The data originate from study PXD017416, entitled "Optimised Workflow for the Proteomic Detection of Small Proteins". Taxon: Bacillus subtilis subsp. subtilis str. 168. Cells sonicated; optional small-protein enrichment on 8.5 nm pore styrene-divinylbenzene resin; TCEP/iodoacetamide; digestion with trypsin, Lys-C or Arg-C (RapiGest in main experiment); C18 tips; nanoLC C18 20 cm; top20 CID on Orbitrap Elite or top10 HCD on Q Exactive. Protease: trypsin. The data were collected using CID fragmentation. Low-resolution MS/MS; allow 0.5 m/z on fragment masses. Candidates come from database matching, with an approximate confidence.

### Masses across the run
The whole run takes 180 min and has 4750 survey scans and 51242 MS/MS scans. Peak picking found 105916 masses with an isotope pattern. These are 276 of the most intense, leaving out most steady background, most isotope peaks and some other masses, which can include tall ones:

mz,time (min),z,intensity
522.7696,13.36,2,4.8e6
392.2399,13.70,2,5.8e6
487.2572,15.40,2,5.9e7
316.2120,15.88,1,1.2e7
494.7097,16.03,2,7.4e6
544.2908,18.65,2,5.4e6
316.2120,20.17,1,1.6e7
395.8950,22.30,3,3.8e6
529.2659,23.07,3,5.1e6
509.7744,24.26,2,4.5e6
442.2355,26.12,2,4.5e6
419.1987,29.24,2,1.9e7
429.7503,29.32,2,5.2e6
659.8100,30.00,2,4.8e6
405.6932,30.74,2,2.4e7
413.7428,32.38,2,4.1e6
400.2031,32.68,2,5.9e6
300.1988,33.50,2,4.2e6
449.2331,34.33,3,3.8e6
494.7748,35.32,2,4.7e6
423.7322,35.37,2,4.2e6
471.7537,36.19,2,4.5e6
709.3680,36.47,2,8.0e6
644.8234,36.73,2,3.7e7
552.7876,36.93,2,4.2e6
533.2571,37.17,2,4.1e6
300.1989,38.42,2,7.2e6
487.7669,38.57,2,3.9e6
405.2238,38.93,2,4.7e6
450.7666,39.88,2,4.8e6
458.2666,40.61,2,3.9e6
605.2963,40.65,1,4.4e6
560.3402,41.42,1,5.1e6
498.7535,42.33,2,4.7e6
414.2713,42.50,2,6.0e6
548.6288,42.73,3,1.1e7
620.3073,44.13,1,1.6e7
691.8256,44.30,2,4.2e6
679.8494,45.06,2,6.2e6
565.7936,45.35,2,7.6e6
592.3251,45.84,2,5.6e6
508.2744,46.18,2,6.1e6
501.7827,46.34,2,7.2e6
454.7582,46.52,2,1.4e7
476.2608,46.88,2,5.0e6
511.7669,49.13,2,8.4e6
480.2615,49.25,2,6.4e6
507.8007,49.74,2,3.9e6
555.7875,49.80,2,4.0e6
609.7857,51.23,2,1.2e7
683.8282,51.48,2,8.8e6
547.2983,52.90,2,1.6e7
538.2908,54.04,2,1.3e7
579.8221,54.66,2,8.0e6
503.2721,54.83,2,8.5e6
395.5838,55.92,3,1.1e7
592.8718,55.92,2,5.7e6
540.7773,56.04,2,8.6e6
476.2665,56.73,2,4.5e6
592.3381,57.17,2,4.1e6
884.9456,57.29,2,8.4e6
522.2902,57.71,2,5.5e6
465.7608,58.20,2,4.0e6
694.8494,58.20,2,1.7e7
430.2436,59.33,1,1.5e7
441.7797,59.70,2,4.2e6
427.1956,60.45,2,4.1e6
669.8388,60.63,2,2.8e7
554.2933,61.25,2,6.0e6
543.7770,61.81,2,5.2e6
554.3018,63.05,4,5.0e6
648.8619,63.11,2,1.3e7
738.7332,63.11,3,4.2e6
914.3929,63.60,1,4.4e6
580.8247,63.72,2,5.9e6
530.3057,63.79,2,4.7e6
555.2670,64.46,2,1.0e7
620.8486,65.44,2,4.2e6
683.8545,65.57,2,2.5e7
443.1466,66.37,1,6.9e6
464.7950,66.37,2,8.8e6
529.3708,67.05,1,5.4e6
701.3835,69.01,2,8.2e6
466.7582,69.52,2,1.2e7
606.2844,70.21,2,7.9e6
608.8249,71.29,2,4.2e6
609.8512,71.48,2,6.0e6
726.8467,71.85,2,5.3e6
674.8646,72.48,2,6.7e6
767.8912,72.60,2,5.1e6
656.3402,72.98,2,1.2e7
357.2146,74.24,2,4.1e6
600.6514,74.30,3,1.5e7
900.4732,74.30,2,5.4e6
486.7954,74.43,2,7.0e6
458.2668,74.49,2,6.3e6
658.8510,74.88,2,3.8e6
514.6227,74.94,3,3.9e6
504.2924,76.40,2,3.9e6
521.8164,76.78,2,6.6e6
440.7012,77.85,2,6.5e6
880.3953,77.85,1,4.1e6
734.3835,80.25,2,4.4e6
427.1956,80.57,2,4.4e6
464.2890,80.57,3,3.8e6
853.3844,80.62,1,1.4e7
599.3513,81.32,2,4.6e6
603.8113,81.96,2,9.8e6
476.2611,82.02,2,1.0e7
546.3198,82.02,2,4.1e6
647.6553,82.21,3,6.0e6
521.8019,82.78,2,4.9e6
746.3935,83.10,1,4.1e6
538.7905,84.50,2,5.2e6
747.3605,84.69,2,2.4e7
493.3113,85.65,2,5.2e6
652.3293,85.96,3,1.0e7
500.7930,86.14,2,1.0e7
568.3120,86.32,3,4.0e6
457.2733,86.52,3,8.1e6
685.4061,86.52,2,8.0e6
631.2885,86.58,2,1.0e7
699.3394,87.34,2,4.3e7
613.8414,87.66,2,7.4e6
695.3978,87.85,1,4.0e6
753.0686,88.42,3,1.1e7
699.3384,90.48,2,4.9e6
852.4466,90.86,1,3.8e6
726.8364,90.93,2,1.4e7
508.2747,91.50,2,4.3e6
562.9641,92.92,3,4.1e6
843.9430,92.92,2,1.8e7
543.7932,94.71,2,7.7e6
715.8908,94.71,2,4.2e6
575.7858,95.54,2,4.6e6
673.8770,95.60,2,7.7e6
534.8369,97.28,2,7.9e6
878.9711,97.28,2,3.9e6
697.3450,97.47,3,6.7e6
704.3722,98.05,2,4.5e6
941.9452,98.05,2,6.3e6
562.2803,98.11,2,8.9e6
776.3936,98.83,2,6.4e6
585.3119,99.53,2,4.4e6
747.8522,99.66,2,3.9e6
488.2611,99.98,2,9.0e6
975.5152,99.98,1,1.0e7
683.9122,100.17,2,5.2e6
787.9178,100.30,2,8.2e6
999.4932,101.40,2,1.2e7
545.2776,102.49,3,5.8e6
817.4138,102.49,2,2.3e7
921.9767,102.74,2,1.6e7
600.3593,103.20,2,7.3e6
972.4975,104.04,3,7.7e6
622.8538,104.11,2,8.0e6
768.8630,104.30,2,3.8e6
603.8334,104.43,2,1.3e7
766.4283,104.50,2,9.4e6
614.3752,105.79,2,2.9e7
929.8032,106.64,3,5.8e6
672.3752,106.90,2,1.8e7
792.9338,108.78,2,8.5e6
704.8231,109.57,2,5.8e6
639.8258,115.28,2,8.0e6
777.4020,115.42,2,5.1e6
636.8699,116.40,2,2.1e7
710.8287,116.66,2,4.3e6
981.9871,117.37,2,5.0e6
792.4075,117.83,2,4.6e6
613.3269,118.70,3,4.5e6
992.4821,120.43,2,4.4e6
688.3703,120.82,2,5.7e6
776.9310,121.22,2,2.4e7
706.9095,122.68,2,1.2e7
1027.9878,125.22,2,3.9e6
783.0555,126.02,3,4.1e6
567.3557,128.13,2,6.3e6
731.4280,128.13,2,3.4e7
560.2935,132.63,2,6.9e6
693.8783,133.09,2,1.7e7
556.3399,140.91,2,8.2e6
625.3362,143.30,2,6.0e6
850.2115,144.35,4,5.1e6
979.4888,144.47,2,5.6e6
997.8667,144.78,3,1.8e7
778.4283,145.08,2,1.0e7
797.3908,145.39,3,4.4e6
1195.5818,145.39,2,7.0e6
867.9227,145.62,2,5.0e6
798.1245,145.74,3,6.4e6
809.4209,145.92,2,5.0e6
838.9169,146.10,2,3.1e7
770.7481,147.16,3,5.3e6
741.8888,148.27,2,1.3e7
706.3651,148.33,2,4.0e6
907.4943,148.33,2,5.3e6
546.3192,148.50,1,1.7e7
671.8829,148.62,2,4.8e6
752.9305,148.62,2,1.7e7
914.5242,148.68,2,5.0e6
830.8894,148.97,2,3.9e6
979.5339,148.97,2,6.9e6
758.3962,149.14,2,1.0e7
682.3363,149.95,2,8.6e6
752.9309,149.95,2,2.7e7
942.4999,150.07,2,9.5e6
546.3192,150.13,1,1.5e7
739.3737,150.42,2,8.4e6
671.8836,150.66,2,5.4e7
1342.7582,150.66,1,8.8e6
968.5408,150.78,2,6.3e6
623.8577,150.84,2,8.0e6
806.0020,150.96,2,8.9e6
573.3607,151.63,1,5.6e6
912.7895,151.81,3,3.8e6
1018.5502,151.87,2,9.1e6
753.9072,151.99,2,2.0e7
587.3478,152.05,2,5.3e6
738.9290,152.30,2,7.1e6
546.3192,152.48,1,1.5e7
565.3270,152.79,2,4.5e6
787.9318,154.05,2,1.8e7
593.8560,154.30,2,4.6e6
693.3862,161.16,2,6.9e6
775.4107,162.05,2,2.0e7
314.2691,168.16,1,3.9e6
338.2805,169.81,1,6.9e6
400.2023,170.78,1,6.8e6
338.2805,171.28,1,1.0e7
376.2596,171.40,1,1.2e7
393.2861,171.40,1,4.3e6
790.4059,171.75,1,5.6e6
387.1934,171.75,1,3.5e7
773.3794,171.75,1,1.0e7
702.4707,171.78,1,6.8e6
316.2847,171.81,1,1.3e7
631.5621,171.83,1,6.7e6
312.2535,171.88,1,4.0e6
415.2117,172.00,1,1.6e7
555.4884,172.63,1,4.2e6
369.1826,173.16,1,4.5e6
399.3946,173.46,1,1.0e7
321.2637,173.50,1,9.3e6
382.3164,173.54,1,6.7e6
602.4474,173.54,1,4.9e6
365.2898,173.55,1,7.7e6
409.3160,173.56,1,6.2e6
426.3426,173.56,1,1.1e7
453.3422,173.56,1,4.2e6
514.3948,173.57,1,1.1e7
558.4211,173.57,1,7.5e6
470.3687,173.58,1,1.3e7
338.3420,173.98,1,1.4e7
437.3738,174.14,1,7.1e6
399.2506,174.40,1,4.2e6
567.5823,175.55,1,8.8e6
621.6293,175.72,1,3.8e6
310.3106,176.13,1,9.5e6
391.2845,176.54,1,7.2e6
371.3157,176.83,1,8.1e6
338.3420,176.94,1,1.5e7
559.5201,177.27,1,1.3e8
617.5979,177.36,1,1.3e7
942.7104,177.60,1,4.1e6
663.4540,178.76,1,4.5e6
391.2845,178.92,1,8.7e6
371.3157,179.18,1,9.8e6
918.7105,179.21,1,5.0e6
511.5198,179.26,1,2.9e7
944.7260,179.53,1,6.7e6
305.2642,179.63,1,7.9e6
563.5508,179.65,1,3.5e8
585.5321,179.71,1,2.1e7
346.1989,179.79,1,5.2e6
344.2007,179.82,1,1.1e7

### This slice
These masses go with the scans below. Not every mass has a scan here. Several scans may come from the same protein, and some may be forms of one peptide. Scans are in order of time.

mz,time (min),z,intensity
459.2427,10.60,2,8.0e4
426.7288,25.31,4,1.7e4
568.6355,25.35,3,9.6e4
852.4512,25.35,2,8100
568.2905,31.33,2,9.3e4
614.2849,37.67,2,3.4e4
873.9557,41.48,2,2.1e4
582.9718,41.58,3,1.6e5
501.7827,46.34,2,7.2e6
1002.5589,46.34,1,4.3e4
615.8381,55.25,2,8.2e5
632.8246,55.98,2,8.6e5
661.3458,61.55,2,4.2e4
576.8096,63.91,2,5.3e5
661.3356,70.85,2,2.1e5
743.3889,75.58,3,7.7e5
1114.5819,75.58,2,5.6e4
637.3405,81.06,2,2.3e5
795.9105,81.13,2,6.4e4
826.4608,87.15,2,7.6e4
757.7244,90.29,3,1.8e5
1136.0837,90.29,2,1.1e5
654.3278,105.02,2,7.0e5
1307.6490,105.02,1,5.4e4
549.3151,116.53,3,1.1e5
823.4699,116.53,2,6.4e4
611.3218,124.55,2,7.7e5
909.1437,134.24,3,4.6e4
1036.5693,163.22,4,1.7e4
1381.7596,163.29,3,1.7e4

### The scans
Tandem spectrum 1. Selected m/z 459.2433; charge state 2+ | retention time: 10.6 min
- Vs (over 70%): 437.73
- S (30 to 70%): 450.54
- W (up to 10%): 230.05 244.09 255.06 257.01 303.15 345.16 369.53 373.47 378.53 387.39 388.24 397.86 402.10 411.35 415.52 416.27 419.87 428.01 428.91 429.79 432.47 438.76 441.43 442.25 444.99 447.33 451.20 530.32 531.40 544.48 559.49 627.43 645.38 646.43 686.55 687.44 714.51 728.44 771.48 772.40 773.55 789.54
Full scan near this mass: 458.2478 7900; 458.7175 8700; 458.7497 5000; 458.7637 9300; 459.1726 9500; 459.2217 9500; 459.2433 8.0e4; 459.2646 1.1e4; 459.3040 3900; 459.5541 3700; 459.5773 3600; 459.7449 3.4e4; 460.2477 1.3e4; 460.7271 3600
Proposed peptide: [Carbamyl]-TQDQVRK (0.90)
Protein: ATP-dependent Clp protease ATP-binding subunit ClpX (clpX, P50866)
Annotation:
prec-H2O^2 450.54
prec-NH3^2 451.20
y4 530.32
y5 645.38
y6^2 387.39
y2 303.15
y3 402.10
y6 773.55
b6 771.48
y5+i 646.43
y4+i 531.40
b6+i 772.40

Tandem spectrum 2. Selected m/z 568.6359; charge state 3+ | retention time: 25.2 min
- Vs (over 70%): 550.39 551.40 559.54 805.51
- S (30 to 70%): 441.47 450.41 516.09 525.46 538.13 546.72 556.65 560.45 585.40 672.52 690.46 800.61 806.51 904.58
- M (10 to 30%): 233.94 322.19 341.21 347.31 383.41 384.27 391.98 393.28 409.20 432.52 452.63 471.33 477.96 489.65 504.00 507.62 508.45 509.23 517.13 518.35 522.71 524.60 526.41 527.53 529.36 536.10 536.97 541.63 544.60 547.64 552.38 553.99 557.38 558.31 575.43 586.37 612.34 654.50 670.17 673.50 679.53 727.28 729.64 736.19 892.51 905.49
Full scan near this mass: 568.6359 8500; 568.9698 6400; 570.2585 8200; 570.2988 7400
Proposed peptide: RINSNSKVDDVELSK (0.99)
Protein: ATP-dependent Clp protease ATP-binding subunit ClpX (clpX, P50866)
Annotation:
y7 805.51
y8 904.58
b8^2 450.41
b6 672.52
y6 690.46
b5 585.40
b7 800.61
y7+i 806.51
y8+i 905.49
b12^2 679.53
b4 471.33
y5 575.43
b6+i 673.50
b7-H2O^2 391.98
b5+i 586.37
b13^2 736.19
y3 347.31

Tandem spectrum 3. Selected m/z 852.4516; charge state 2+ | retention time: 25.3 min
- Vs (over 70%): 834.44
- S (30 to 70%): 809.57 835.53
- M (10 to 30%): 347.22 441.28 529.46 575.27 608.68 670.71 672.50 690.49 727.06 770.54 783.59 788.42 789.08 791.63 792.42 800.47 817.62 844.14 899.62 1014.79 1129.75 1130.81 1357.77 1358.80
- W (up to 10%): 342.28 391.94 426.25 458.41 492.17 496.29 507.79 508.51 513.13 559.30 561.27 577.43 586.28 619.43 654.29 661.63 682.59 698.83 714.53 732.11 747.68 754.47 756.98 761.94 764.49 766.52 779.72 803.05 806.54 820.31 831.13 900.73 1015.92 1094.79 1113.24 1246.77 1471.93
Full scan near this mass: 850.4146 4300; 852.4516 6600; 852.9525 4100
Same neutral mass as scan 2, at another charge and at about the same time. Shared peaks include that scan's b6, b7, y3, y5 and y6.
Proposed peptide: RINSNSKVDDVELSK (0.99)
Protein: ATP-dependent Clp protease ATP-binding subunit ClpX (clpX, P50866)
Annotation:
y7-NH3 788.42
b10 1129.75
y3 347.22
y6 690.49
b9 or y9-H2O 1014.79
b12 1357.77
y5 575.27
b8 899.62
b6 672.50
b7 800.47
b12+i 1358.80
b7-NH3 783.59
b14^2 779.72
b6-H2O 654.29
y4-H2O 458.41

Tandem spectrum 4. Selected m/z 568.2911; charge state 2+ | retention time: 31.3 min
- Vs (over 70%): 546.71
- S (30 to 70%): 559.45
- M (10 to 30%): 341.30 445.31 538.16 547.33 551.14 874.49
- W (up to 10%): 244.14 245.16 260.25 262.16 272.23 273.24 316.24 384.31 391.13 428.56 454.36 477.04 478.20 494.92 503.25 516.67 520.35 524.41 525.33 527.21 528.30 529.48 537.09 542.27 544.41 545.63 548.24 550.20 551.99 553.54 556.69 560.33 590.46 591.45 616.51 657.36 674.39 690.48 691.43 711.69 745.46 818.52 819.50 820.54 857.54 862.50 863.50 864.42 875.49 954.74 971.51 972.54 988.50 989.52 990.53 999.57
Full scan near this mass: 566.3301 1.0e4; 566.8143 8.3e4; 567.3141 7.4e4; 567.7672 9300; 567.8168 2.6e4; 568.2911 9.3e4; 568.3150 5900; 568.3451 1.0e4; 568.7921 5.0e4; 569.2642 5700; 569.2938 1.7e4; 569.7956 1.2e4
Proposed peptide: FNEEK[Carbamyl]GQLK (0.90)
Protein: ATP-dependent Clp protease ATP-binding subunit ClpX (clpX, P50866)
Annotation:
prec-H2O^2 559.45
y7 874.49
y4 445.31
y6 745.46
y5 616.51
b8-NH3 972.54
y7-NH3 857.54
b2 262.16
y8^2 494.92
b5 691.43
b4 520.35
b8 989.52
y8 988.50
y2 260.25
y7+i 875.49
b8+i 990.53

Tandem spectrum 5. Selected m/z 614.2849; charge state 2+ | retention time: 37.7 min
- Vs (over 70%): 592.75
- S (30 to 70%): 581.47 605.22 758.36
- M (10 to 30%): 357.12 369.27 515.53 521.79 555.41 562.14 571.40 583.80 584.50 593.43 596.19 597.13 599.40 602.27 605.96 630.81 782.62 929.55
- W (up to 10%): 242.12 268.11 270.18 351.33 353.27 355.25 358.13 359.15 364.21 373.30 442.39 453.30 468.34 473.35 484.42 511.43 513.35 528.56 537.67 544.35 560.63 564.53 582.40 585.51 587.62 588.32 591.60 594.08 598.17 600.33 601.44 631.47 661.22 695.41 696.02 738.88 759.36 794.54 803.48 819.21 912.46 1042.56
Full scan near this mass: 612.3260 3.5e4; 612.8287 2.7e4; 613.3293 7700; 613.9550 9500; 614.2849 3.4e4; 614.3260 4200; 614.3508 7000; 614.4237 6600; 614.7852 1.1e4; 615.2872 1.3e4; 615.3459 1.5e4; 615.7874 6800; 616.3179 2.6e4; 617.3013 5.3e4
Proposed peptide: GQLK[Carbamyl]C[Carbamidomethyl]SFC[Carbamidomethyl]GK (0.90)
Protein: ATP-dependent Clp protease ATP-binding subunit ClpX (clpX, P50866)
Annotation:
prec-H2O^2 605.22
y6 758.36
y7 929.55
y8^2 521.79
y8 1042.56
y3 364.21
y6+i 759.36
b4-NH3 453.30
y7-NH3 912.46
y4 511.43
a4 442.39

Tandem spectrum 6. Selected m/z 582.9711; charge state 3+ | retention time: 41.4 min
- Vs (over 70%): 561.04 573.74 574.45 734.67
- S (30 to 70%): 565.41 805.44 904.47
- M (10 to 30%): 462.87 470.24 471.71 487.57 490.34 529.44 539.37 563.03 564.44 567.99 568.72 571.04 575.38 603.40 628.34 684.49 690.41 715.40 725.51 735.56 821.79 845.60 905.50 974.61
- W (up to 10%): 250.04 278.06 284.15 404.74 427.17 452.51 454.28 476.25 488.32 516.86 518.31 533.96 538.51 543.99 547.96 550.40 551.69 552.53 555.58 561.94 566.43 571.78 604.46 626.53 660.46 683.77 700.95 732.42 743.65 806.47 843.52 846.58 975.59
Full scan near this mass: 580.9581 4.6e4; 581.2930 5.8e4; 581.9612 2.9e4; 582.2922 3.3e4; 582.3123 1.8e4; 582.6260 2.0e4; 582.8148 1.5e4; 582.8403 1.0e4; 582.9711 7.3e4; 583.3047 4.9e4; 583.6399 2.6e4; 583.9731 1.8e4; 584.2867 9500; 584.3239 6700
Compared with scan 3, this peptide measures about 43.00 Da heavier. The peaks in common include scan 3's y5 and y6. Shifted by that mass: that scan's b6 to 715.40, b7 to 843.52.
Proposed peptide: [Carbamyl]-RINSNSKVDDVELSK (0.75); or something else (0.25)
Protein: ATP-dependent Clp protease ATP-binding subunit ClpX (clpX, P50866), if the peptide is right
Annotation:
y7 805.44
y8 904.47
b8-H2O^2 462.87
b6 715.40
b5 628.34
b8^2 471.71
y6 690.41
y5 575.38
y8+i 905.50
b9^2 529.44
b7 843.52
y7+i 806.47
b12^2 700.95
b3 427.17
y4 476.25

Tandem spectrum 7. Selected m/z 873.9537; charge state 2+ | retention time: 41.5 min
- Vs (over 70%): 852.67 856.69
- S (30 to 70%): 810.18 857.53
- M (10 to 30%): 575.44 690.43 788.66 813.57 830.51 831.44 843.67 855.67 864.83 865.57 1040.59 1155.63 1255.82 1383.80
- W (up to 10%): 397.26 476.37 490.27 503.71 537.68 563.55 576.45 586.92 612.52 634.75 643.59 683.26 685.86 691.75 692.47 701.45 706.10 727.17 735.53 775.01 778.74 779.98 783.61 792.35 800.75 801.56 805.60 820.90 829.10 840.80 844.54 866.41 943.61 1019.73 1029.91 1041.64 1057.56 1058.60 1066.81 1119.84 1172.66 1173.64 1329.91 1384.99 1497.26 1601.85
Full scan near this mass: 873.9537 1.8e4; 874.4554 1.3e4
Compared with scan 3, the neutral mass is about 43.00 Da heavier. Recurring here: scan 3's y5 and y6. Moved by the same mass: scan 3's b7 to 843.67, b10 to 1172.66.
Proposed peptide: RINSNSK[Carbamyl]VDDVELSK (0.75); or [Carbamyl]-RINSNSKVDDVELSK (0.05); or something else (0.20)
Protein: ATP-dependent Clp protease ATP-binding subunit ClpX (clpX, P50866), if the peptide is right
Annotation under the best match:
b7 843.67
b10-NH3 1155.63
y5 575.44
prec-H2O^2 864.83
y6 690.43
b9-NH3 1040.59
b12-NH3 1383.80
b9-NH3+i 1041.64
b12-NH3+i 1384.99
b10 1172.66
y7 805.60
y4 476.37
y5+i 576.45
b7+i 844.54
b10+i 1173.64

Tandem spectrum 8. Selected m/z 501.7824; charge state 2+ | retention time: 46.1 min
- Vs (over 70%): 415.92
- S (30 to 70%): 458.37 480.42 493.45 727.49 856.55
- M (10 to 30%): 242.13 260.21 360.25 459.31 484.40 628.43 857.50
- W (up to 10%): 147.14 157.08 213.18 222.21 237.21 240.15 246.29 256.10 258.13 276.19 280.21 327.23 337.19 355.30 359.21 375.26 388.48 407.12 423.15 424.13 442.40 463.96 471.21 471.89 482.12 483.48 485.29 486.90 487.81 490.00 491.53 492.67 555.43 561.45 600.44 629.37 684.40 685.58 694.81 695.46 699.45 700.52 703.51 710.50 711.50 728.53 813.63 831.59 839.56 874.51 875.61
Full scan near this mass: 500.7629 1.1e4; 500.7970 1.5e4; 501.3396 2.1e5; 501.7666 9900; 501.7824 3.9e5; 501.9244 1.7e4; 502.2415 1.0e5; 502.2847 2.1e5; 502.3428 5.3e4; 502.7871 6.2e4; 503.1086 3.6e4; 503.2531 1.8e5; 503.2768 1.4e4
Proposed peptide: [Carbamyl]-ELRSVVEK (0.85); or something else (0.15)
Protein: Large ribosomal subunit protein bL17 (rplQ, P20277)
Annotation:
y7^2 415.92
b6 727.49
b7 856.55
b7+i 857.50
b5 628.43
prec-H2O^2 492.67
a2 or y2-H2O 258.13
y6^2 359.21
b6+i 728.53
y2 276.19
y7-NH3 813.63
y3 375.26
b7-NH3 839.56
y5 561.45
y1 147.14
b6-NH3 710.50
b5+i 629.37
y6-NH3 700.52
b3 442.40
b6-NH3+i 711.50

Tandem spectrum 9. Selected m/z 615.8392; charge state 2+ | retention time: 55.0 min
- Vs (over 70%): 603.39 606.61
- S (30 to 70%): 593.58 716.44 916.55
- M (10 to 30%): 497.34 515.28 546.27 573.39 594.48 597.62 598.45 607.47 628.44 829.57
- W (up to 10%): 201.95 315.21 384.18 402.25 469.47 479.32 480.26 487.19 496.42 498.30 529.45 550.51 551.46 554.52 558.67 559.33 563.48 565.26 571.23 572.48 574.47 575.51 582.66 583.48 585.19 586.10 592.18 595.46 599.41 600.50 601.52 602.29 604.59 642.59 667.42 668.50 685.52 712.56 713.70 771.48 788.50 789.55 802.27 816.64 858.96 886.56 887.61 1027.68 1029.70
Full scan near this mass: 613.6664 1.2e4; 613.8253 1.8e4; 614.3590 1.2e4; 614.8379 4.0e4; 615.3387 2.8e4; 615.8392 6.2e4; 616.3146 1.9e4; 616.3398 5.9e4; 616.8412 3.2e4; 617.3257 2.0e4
Proposed peptide: SNISLIGPTGSGK (0.99)
Protein: ATP-dependent Clp protease ATP-binding subunit ClpX (clpX, P50866)
Annotation:
y7 603.39
prec-H2O^2 606.61
y8 716.44
y10 916.55
y6 546.27
b5 515.28
b5-H2O 497.34
b6 628.44
y9 829.57
y12^2 572.48
b7 685.52
b4-H2O 384.18
b7-H2O 667.42
y11 1029.70
b3 315.21
b4 402.25
b11 1027.68

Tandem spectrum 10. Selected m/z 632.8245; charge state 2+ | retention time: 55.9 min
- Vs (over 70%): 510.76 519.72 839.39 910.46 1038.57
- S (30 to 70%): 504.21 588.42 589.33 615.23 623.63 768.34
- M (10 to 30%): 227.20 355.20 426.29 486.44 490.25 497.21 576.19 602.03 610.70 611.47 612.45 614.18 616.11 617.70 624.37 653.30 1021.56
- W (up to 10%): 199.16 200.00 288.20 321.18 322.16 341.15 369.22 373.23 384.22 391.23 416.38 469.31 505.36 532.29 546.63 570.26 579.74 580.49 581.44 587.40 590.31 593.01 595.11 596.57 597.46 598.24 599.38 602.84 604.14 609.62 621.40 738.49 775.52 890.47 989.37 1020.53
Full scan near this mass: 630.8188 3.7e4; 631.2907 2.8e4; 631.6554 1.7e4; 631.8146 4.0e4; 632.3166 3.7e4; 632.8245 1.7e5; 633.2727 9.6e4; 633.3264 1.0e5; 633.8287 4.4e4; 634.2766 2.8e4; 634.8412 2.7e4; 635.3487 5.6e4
Proposed peptide: LIQAADYDVEK (0.99)
Protein: ATP-dependent Clp protease ATP-binding subunit ClpX (clpX, P50866)
Annotation:
y8 910.46
y9 1038.57
y7 839.39
y9^2 519.72
prec-H2O^2 623.63
y6 768.34
y5 653.30
b3 355.20
y4 490.25
b5 497.21
b4 426.29
b2 227.20
b6 612.45
y10^2 576.19
a2 199.16
y9-H2O 1020.53
b9 989.37
a5 469.31
b7 775.52
b8 890.47

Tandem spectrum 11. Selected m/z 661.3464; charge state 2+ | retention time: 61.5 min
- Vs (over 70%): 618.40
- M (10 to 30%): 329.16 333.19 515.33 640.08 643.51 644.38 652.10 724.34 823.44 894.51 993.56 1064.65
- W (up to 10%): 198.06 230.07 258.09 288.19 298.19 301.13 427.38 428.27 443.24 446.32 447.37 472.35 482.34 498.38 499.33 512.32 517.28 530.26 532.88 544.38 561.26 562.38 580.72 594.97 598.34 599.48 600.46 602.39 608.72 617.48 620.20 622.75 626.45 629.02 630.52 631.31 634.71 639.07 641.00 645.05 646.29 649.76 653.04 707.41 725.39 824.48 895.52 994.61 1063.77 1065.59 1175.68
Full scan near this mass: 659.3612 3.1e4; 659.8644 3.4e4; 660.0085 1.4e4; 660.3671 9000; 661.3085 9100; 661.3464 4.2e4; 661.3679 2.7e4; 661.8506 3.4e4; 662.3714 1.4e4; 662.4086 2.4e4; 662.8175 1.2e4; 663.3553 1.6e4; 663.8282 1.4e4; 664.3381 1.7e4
Proposed peptide: [Carbamidomethyl]-SLAVAVYNHYK (0.60); or something else (0.40)
Protein: ATP-dependent Clp protease ATP-binding subunit ClpX (clpX, P50866), if the peptide is right
Annotation:
y7 894.51
b3 329.16
y9 1064.65
prec-H2O^2 652.10
y6 823.44
y8 993.56
y5 724.34
a3 301.13
y7+i 895.52
b2 258.09
b5 499.33
y9+i 1065.59
y4 561.26
a2 230.07
b4 428.27
b6 598.34
y5+i 725.39
y9^2 532.88
y6+i 824.48
b10 1175.68
y5-NH3 707.41
y4+i 562.38

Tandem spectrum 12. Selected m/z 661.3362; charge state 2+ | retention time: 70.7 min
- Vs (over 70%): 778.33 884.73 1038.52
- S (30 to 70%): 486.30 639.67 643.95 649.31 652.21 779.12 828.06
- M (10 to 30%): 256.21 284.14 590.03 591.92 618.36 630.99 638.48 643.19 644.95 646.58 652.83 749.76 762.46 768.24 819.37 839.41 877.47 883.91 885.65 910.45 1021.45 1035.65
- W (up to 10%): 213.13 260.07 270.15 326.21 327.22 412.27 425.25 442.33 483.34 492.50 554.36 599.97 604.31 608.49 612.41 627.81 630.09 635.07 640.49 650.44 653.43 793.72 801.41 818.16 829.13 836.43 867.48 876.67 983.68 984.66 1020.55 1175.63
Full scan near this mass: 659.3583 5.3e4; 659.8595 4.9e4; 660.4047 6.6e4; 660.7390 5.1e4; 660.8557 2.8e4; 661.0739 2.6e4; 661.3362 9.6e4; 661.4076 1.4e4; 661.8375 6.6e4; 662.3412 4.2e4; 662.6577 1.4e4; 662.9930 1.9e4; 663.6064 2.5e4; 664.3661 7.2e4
Proposed peptide: [Carbamidomethyl]-LIQAADYDVEK (0.45); or something else (0.55)
Protein: ATP-dependent Clp protease ATP-binding subunit ClpX (clpX, P50866), if the peptide is right
Annotation:
y9 1038.52
prec-H2O^2 652.21
y8 910.45
y7 839.41
a2 256.21
y9-NH3 1021.45
y6 768.24
b2 284.14
b4 483.34
b5 554.36
b3 412.27
b10 1175.63
y9-H2O 1020.55

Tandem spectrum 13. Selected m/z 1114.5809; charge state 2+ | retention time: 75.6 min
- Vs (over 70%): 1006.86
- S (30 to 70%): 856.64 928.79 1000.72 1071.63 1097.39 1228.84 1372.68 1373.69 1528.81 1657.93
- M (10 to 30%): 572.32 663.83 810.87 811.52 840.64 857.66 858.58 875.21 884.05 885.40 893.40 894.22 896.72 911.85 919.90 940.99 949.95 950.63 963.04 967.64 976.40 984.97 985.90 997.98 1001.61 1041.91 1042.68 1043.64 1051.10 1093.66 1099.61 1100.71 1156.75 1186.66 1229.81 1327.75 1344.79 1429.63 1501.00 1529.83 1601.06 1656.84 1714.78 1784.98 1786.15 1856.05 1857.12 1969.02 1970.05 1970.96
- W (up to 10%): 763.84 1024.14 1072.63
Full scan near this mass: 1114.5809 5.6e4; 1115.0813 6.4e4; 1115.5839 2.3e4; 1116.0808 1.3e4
Proposed peptide: SENPSITRDVSGEGVQQALLK (0.99)
Protein: ATP-dependent Clp protease ATP-binding subunit ClpX (clpX, P50866)
Annotation:
y19^2 1006.86
b13 1372.68
b9 1000.72
b15 1528.81
b13+i 1373.69
y8 856.64
b18^2 928.79
y12 1228.84
y10 1042.68
b15+i 1529.83
b18 1856.05
b16 1656.84
b19 1969.02
b18+i 1857.12
b8 885.40
y9-H2O 967.64
b19+i 1970.05
y12+i 1229.81
b14 1429.63
b10 1099.61
b17 1784.98
b9+i 1001.61
y8+i 857.66
y10+i 1043.64
b17+i 1786.15
b10+i 1100.71
b11 1186.66
y5 572.32
y15 1601.06

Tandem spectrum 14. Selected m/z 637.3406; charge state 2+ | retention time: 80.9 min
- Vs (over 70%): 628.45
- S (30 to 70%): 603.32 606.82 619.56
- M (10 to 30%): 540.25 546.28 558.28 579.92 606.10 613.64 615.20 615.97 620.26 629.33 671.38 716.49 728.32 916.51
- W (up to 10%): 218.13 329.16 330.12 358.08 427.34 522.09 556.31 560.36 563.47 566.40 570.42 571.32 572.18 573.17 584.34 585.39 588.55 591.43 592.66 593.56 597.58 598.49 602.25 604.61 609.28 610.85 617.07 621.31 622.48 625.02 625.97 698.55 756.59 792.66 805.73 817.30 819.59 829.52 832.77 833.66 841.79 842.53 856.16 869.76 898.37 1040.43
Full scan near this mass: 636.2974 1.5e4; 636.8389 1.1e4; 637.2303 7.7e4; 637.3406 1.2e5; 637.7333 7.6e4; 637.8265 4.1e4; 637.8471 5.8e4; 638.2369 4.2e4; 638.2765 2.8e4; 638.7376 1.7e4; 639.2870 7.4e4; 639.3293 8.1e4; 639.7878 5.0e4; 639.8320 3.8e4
Against scan 9, this peptide measures about 43.00 Da heavier. Recurring here: that scan's y6, y7, y8, y9 and y10. Moved by the same mass: that scan's b3 to 358.08, b5 to 558.28, b6 to 671.38, b7 to 728.32.
Proposed peptide: [Carbamyl]-SNISLIGPTGSGK (0.90)
Protein: ATP-dependent Clp protease ATP-binding subunit ClpX (clpX, P50866)
Annotation:
prec-H2O^2 628.45
y7 603.32
b6 671.38
b5-H2O 540.25
y8 716.49
y10 916.51
y6 546.28
b5 558.28
b7 728.32
b3 358.08
y9 829.52

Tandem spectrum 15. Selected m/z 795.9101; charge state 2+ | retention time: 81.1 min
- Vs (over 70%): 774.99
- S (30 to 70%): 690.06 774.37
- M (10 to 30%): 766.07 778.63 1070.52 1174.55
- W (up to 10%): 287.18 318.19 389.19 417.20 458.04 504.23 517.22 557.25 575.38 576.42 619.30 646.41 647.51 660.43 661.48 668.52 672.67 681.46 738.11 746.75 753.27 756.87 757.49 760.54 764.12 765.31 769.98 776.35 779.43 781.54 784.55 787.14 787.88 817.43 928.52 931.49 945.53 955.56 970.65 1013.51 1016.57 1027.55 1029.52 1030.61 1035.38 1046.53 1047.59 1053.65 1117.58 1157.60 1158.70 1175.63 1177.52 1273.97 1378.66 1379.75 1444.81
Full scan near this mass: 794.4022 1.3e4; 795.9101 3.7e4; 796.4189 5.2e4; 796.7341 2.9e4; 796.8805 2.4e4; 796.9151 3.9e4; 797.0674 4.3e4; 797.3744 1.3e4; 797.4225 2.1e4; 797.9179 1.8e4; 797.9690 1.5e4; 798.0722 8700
Proposed peptide: VIGFGADNK[Carbamyl]AADLEK (0.90)
Protein: ATP-dependent Clp protease ATP-binding subunit ClpX (clpX, P50866)
Annotation:
b8 774.37
y13^2 690.06
y11 1174.55
b11-NH3 1070.52
prec-H2O^2 787.14
y6 646.41
y4 504.23
y3 389.19
y9 1046.53
y7 817.43
y11+i 1175.63
y13 1378.66
y5 575.38
y8 931.49
b9 945.53
y6+i 647.51
y11-NH3 1157.60
y13+i 1379.75
y9+i 1047.59
y10 1117.58
y11-NH3+i 1158.70
b9-NH3 928.52
b14 1444.81
b4 417.20
y9-NH3 1029.52
y5+i 576.42
y5-H2O 557.25
b7 660.43
a6 517.22
b10 1016.57

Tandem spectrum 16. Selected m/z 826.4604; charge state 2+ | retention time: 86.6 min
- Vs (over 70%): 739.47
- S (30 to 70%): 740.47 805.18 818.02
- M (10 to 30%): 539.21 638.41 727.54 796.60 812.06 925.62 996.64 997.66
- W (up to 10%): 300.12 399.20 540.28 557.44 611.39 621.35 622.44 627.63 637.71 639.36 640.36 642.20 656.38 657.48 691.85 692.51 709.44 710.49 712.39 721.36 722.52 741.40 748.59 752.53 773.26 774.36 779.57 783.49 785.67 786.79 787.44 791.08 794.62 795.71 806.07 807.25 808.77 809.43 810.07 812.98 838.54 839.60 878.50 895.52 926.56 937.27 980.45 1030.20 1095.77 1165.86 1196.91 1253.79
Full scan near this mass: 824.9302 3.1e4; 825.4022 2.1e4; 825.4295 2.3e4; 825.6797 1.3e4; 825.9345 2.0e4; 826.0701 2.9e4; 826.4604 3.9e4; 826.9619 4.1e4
Proposed peptide: [Carbamyl]-ILEGTVASVPPQGGRK (0.85); or something else (0.15)
Protein: ATP-dependent Clp protease ATP-binding subunit ClpX (clpX, P50866)
Annotation:
y7 739.47
y7+i 740.47
b6-H2O 638.41
y10 996.64
b5-H2O or y11-H2O^2 539.21
y10+i 997.66
y9 925.62
b8-H2O 796.60
b7 727.54
b6 656.38
y13^2 627.63
y8 838.54
y15^2 748.59
y11 1095.77
y9+i 926.56
b6+i 657.48
b5 557.44
b9-H2O 895.52
b7-H2O 709.44
y13 1253.79
y8+i 839.60
b3 399.20

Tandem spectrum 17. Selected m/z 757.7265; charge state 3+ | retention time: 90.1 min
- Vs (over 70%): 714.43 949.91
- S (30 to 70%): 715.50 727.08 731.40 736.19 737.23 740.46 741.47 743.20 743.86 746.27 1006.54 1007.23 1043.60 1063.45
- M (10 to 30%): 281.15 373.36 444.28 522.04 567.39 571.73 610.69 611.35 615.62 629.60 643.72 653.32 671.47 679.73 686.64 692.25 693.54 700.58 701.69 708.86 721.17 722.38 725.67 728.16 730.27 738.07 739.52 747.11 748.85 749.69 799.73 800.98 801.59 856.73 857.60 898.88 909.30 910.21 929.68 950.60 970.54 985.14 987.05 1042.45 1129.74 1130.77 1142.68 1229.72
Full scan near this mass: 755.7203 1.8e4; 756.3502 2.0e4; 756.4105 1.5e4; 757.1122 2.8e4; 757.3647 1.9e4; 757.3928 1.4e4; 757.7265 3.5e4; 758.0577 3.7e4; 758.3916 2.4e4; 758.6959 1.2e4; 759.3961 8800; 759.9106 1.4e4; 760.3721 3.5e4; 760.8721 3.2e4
Against scan 13, the neutral mass is about 43.01 Da heavier. Shared peaks include that scan's y8. Moved by the same mass: that scan's b9 to 1043.60, b10 to 1142.68, b11 to 1229.72.
Proposed peptide: [Carbamyl]-SENPSITRDVSGEGVQQALLK (0.65); or something else (0.35)
Protein: ATP-dependent Clp protease ATP-binding subunit ClpX (clpX, P50866), if the peptide is right
Annotation:
y18^2 or b18^2 949.91
b19^2 or y19^2 1006.54
b20^2 1063.45
b9 1043.60
y6 700.58
y8 856.73
y11 1129.74
b6 671.47
b10 1142.68
y10^2 522.04
y15^2 800.98
b11 1229.72
y11+i 1130.77
y3 373.36
y6+i 701.69
y7 799.73

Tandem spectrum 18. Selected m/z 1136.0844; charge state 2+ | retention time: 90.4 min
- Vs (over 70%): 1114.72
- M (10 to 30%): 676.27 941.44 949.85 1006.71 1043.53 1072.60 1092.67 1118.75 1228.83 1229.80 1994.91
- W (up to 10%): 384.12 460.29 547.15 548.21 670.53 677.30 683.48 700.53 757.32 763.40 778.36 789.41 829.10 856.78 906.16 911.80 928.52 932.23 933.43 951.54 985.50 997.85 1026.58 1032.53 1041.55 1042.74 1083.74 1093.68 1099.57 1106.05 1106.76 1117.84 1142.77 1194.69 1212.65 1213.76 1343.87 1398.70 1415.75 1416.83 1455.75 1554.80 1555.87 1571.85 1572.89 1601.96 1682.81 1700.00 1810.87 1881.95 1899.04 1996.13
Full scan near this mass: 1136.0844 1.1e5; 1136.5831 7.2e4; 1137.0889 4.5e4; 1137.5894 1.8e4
Relative to scan 13, this peptide measures about 43.01 Da heavier. Recurring here: scan 13's y10 and y12. Shifted by that mass: scan 13's b8 to 928.52, b9 to 1043.53, b10 to 1142.77, b13 to 1415.75, b15 to 1571.85.
Proposed peptide: [Carbamyl]-SENPSITRDVSGEGVQQALLK (0.85); or something else (0.15)
Protein: ATP-dependent Clp protease ATP-binding subunit ClpX (clpX, P50866)
Annotation:
a10 1114.72
y19^2 or b19^2 1006.71
b9 1043.53
y18^2 949.85
y12 1228.83
y12+i 1229.80
b19-NH3 1994.91
y19-H2O^2 or b19-H2O^2 997.85
b13 1415.75
b13-NH3 1398.70
b9-NH3 1026.58
b15 1571.85
b15-NH3 1554.80
b16-NH3 1682.81
b8 928.52
b11-NH3 1212.65
b18-NH3 1881.95
b14-NH3 1455.75
b17-NH3 1810.87
b15-NH3+i 1555.87
y10 1042.74
b10 1142.77
b13+i 1416.83
y6 700.53
b11-NH3+i 1213.76
y6-NH3 683.48
b18 1899.04
b16 1700.00
y13 1343.87
b15+i 1572.89

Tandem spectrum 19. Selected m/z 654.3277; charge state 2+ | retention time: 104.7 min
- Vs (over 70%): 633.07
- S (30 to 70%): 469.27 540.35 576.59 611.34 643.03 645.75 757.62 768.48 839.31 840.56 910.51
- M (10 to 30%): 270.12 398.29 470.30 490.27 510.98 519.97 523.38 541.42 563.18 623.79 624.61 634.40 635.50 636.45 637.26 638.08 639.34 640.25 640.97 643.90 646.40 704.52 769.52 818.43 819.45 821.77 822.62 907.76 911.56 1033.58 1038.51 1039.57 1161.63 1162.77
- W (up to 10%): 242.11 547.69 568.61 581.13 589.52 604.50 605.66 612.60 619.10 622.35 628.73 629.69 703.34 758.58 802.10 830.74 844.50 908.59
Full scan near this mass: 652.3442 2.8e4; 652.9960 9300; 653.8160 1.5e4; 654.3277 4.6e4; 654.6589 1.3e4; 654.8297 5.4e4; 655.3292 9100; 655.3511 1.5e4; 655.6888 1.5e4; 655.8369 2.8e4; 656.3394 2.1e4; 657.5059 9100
Against scan 10, this peptide measures about 43.01 Da heavier. The peaks in common include that scan's y4, y6, y7, y8, y9, y9^2 and y10^2. Shifted by that mass: scan 10's b2 to 270.12, b3 to 398.29, b4 to 469.27, b5 to 540.35, b7 to 818.43.
Proposed peptide: [Carbamyl]-LIQAADYDVEK (0.85); or something else (0.15)
Protein: ATP-dependent Clp protease ATP-binding subunit ClpX (clpX, P50866)
Annotation:
y7 839.31
prec-H2O^2 645.75
b4 469.27
y10^2 576.59
y6 768.48
y8 910.51
b5 540.35
y9 1038.51
y9^2 519.97
y4 490.27
b7 818.43
b4+i 470.30
y9+i 1039.57
b2 270.12
b3 398.29
b10 1161.63
b10+i 1162.77
y6+i 769.52
b7+i 819.45
b5-NH3 523.38

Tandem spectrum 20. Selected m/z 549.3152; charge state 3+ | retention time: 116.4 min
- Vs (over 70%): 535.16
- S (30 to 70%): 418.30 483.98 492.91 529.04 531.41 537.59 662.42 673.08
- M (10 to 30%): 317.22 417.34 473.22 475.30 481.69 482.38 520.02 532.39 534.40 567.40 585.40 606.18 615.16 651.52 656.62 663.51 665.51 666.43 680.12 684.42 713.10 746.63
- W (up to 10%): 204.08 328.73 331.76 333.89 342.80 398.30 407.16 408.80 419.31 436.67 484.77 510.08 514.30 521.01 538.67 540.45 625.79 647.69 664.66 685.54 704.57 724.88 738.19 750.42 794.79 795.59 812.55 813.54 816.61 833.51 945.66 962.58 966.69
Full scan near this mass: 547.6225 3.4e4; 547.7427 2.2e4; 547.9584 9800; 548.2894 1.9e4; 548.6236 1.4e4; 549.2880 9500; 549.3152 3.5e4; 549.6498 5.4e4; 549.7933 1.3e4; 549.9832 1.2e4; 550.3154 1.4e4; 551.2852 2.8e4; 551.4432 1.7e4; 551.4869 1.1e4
Proposed peptide: ELRSVVEK[Carbamyl]MITLGK (0.90)
Protein: Large ribosomal subunit protein bL17 (rplQ, P20277)
Annotation:
y5 531.41
y6 662.42
y4 418.30
b8^2 492.91
b8-H2O^2 483.98
b6-H2O 666.43
b6 684.42
b10^2 615.16
y8^2 or b12^3 481.69
y5+i 532.39
y7^2 417.34
b5-H2O 567.40
b11^2 665.51
y6+i 663.51
b12-H2O^2 713.10
y3 317.22
b5 585.40
y2 204.08
b7-H2O^2 398.30
b7 813.54
y7 833.51
y4+i 419.31
y8 962.58
b6^2 342.80
b7^2 407.16
y6^2 331.76
y5-NH3 514.30
b6+i 685.54

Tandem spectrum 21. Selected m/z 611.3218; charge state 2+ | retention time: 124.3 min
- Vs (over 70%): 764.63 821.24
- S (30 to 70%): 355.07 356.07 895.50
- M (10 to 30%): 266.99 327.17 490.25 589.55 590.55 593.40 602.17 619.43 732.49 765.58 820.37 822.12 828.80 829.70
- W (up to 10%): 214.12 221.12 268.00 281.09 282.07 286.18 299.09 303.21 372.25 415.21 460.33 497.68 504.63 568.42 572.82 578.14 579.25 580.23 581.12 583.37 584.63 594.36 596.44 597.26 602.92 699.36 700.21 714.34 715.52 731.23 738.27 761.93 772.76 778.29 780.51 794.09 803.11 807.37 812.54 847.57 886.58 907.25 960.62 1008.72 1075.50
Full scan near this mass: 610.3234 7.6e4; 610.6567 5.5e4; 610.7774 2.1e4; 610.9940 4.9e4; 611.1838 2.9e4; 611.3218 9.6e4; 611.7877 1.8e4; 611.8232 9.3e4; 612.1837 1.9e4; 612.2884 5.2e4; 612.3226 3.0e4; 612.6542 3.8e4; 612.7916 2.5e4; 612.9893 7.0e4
Proposed peptide: [Carbamyl]-GIIYIDEIDK (0.85); or something else (0.15)
Protein: ATP-dependent Clp protease ATP-binding subunit ClpX (clpX, P50866)
Annotation:
y7 895.50
y6 732.49
b4 490.25
b3 327.17
y5 619.43
y8^2 or y4 504.63
y8 1008.72
b8 960.62
b9 1075.50
b2 214.12
y6-H2O 714.34
b7 847.57

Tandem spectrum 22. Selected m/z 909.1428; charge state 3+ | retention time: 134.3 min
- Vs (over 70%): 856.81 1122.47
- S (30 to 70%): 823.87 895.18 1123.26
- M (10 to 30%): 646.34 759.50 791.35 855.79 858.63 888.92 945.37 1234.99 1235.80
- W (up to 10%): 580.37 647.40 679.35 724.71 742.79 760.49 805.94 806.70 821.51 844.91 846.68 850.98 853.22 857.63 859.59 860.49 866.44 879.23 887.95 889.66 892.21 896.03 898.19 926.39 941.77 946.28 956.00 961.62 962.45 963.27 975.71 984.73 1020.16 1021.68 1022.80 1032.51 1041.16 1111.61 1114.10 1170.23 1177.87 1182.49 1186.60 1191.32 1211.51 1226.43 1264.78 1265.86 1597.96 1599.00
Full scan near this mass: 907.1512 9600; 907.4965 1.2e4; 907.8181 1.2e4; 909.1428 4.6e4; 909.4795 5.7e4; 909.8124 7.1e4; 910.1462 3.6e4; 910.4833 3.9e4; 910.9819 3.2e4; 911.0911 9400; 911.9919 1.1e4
Proposed peptide: [Carbamyl]-DVPKPQEIREILNEYVIGQDQAK (0.85); or something else (0.15)
Protein: ATP-dependent Clp protease ATP-binding subunit ClpX (clpX, P50866)
Annotation:
y19^2 1122.47
y22^3 856.81
y21^3 823.87
y21^2 1234.99
y16^2 945.37
y6 646.34
y7 759.50
y20^3 791.35
y8 858.63
y15^2 888.92
y9 1021.68
b14^2 853.22
b5 580.37
y7+i 760.49
y9+i 1022.80
y8+i 859.59
y11 1264.78
y6+i 647.40

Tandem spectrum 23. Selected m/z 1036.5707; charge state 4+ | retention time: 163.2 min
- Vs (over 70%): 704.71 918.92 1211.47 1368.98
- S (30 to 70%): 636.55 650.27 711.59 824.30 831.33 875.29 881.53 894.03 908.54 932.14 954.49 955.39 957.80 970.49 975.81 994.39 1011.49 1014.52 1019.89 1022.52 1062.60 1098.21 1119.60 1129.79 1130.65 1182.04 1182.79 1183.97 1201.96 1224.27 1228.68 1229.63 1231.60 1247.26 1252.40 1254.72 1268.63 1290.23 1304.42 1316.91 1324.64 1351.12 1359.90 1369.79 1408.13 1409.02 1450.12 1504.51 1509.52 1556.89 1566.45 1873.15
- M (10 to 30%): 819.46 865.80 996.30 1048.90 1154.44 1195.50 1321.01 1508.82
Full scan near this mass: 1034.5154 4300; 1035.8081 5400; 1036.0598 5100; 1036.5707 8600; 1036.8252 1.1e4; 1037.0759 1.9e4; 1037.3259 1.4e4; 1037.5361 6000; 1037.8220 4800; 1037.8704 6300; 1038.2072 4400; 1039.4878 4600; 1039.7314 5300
Proposed peptide: TLLAQTLARILNVPFAIADATSLTEAGYVGEDVENILLK (0.90)
Protein: ATP-dependent Clp protease ATP-binding subunit ClpX (clpX, P50866)
Annotation:
y26^2 1368.98
y23^2 1211.47
b13^2 704.71
y10 1129.79
b19^2 1011.49
y10+i 1130.65
y11 1228.68
y35^2 1873.15
y22^2 1154.44

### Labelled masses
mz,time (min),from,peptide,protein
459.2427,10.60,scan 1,[Carbamyl]-TQDQVRK,clpX
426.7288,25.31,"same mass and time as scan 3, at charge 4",RINSNSKVDDVELSK,clpX
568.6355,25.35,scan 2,RINSNSKVDDVELSK,clpX
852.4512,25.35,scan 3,RINSNSKVDDVELSK,clpX
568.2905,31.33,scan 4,FNEEK[Carbamyl]GQLK,clpX
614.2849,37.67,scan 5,GQLK[Carbamyl]C[Carbamidomethyl]SFC[Carbamidomethyl]GK,clpX
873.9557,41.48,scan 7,RINSNSK[Carbamyl]VDDVELSK (uncertain),"clpX, if the peptide is right"
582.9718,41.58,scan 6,[Carbamyl]-RINSNSKVDDVELSK (uncertain),"clpX, if the peptide is right"
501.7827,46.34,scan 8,[Carbamyl]-ELRSVVEK,rplQ
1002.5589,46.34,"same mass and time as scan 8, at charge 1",[Carbamyl]-ELRSVVEK,rplQ
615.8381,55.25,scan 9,SNISLIGPTGSGK,clpX
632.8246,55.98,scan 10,LIQAADYDVEK,clpX
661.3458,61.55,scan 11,[Carbamidomethyl]-SLAVAVYNHYK (uncertain),"clpX, if the peptide is right"
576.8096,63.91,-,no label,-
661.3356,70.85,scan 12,[Carbamidomethyl]-LIQAADYDVEK (only a guess),"clpX, if the peptide is right"
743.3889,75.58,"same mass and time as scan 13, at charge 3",SENPSITRDVSGEGVQQALLK,clpX
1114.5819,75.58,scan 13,SENPSITRDVSGEGVQQALLK,clpX
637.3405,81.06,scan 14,[Carbamyl]-SNISLIGPTGSGK,clpX
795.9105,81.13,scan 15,VIGFGADNK[Carbamyl]AADLEK,clpX
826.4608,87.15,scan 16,[Carbamyl]-ILEGTVASVPPQGGRK,clpX
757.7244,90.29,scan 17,[Carbamyl]-SENPSITRDVSGEGVQQALLK (uncertain),"clpX, if the peptide is right"
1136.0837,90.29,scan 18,[Carbamyl]-SENPSITRDVSGEGVQQALLK,clpX
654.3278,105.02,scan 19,[Carbamyl]-LIQAADYDVEK,clpX
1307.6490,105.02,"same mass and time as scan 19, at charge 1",[Carbamyl]-LIQAADYDVEK,clpX
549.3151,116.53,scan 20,ELRSVVEK[Carbamyl]MITLGK,rplQ
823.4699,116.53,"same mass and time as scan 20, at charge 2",ELRSVVEK[Carbamyl]MITLGK,rplQ
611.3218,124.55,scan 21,[Carbamyl]-GIIYIDEIDK,clpX
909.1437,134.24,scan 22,[Carbamyl]-DVPKPQEIREILNEYVIGQDQAK,clpX
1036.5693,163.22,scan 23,TLLAQTLARILNVPFAIADATSLTEAGYVGEDVENILLK,clpX
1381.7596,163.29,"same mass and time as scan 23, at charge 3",TLLAQTLARILNVPFAIADATSLTEAGYVGEDVENILLK,clpX

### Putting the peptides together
- Scans 1, 2, 3, 4, 5, 9, 10, 13, 14, 15, 16, 18, 19, 21, 22 and 23: 12 peptides of ATP-dependent Clp protease ATP-binding subunit ClpX (clpX, P50866). These scans cover residues 4-25, 60-82, 95-172, 176-185, 190-226 and 263-277 of its 420 residues. Scans 6, 7, 11, 12 and 17 may belong here too.
- Scans 8 and 20: 2 peptides of Large ribosomal subunit protein bL17 (rplQ, P20277). These scans cover residues 39-52 of its 120 residues.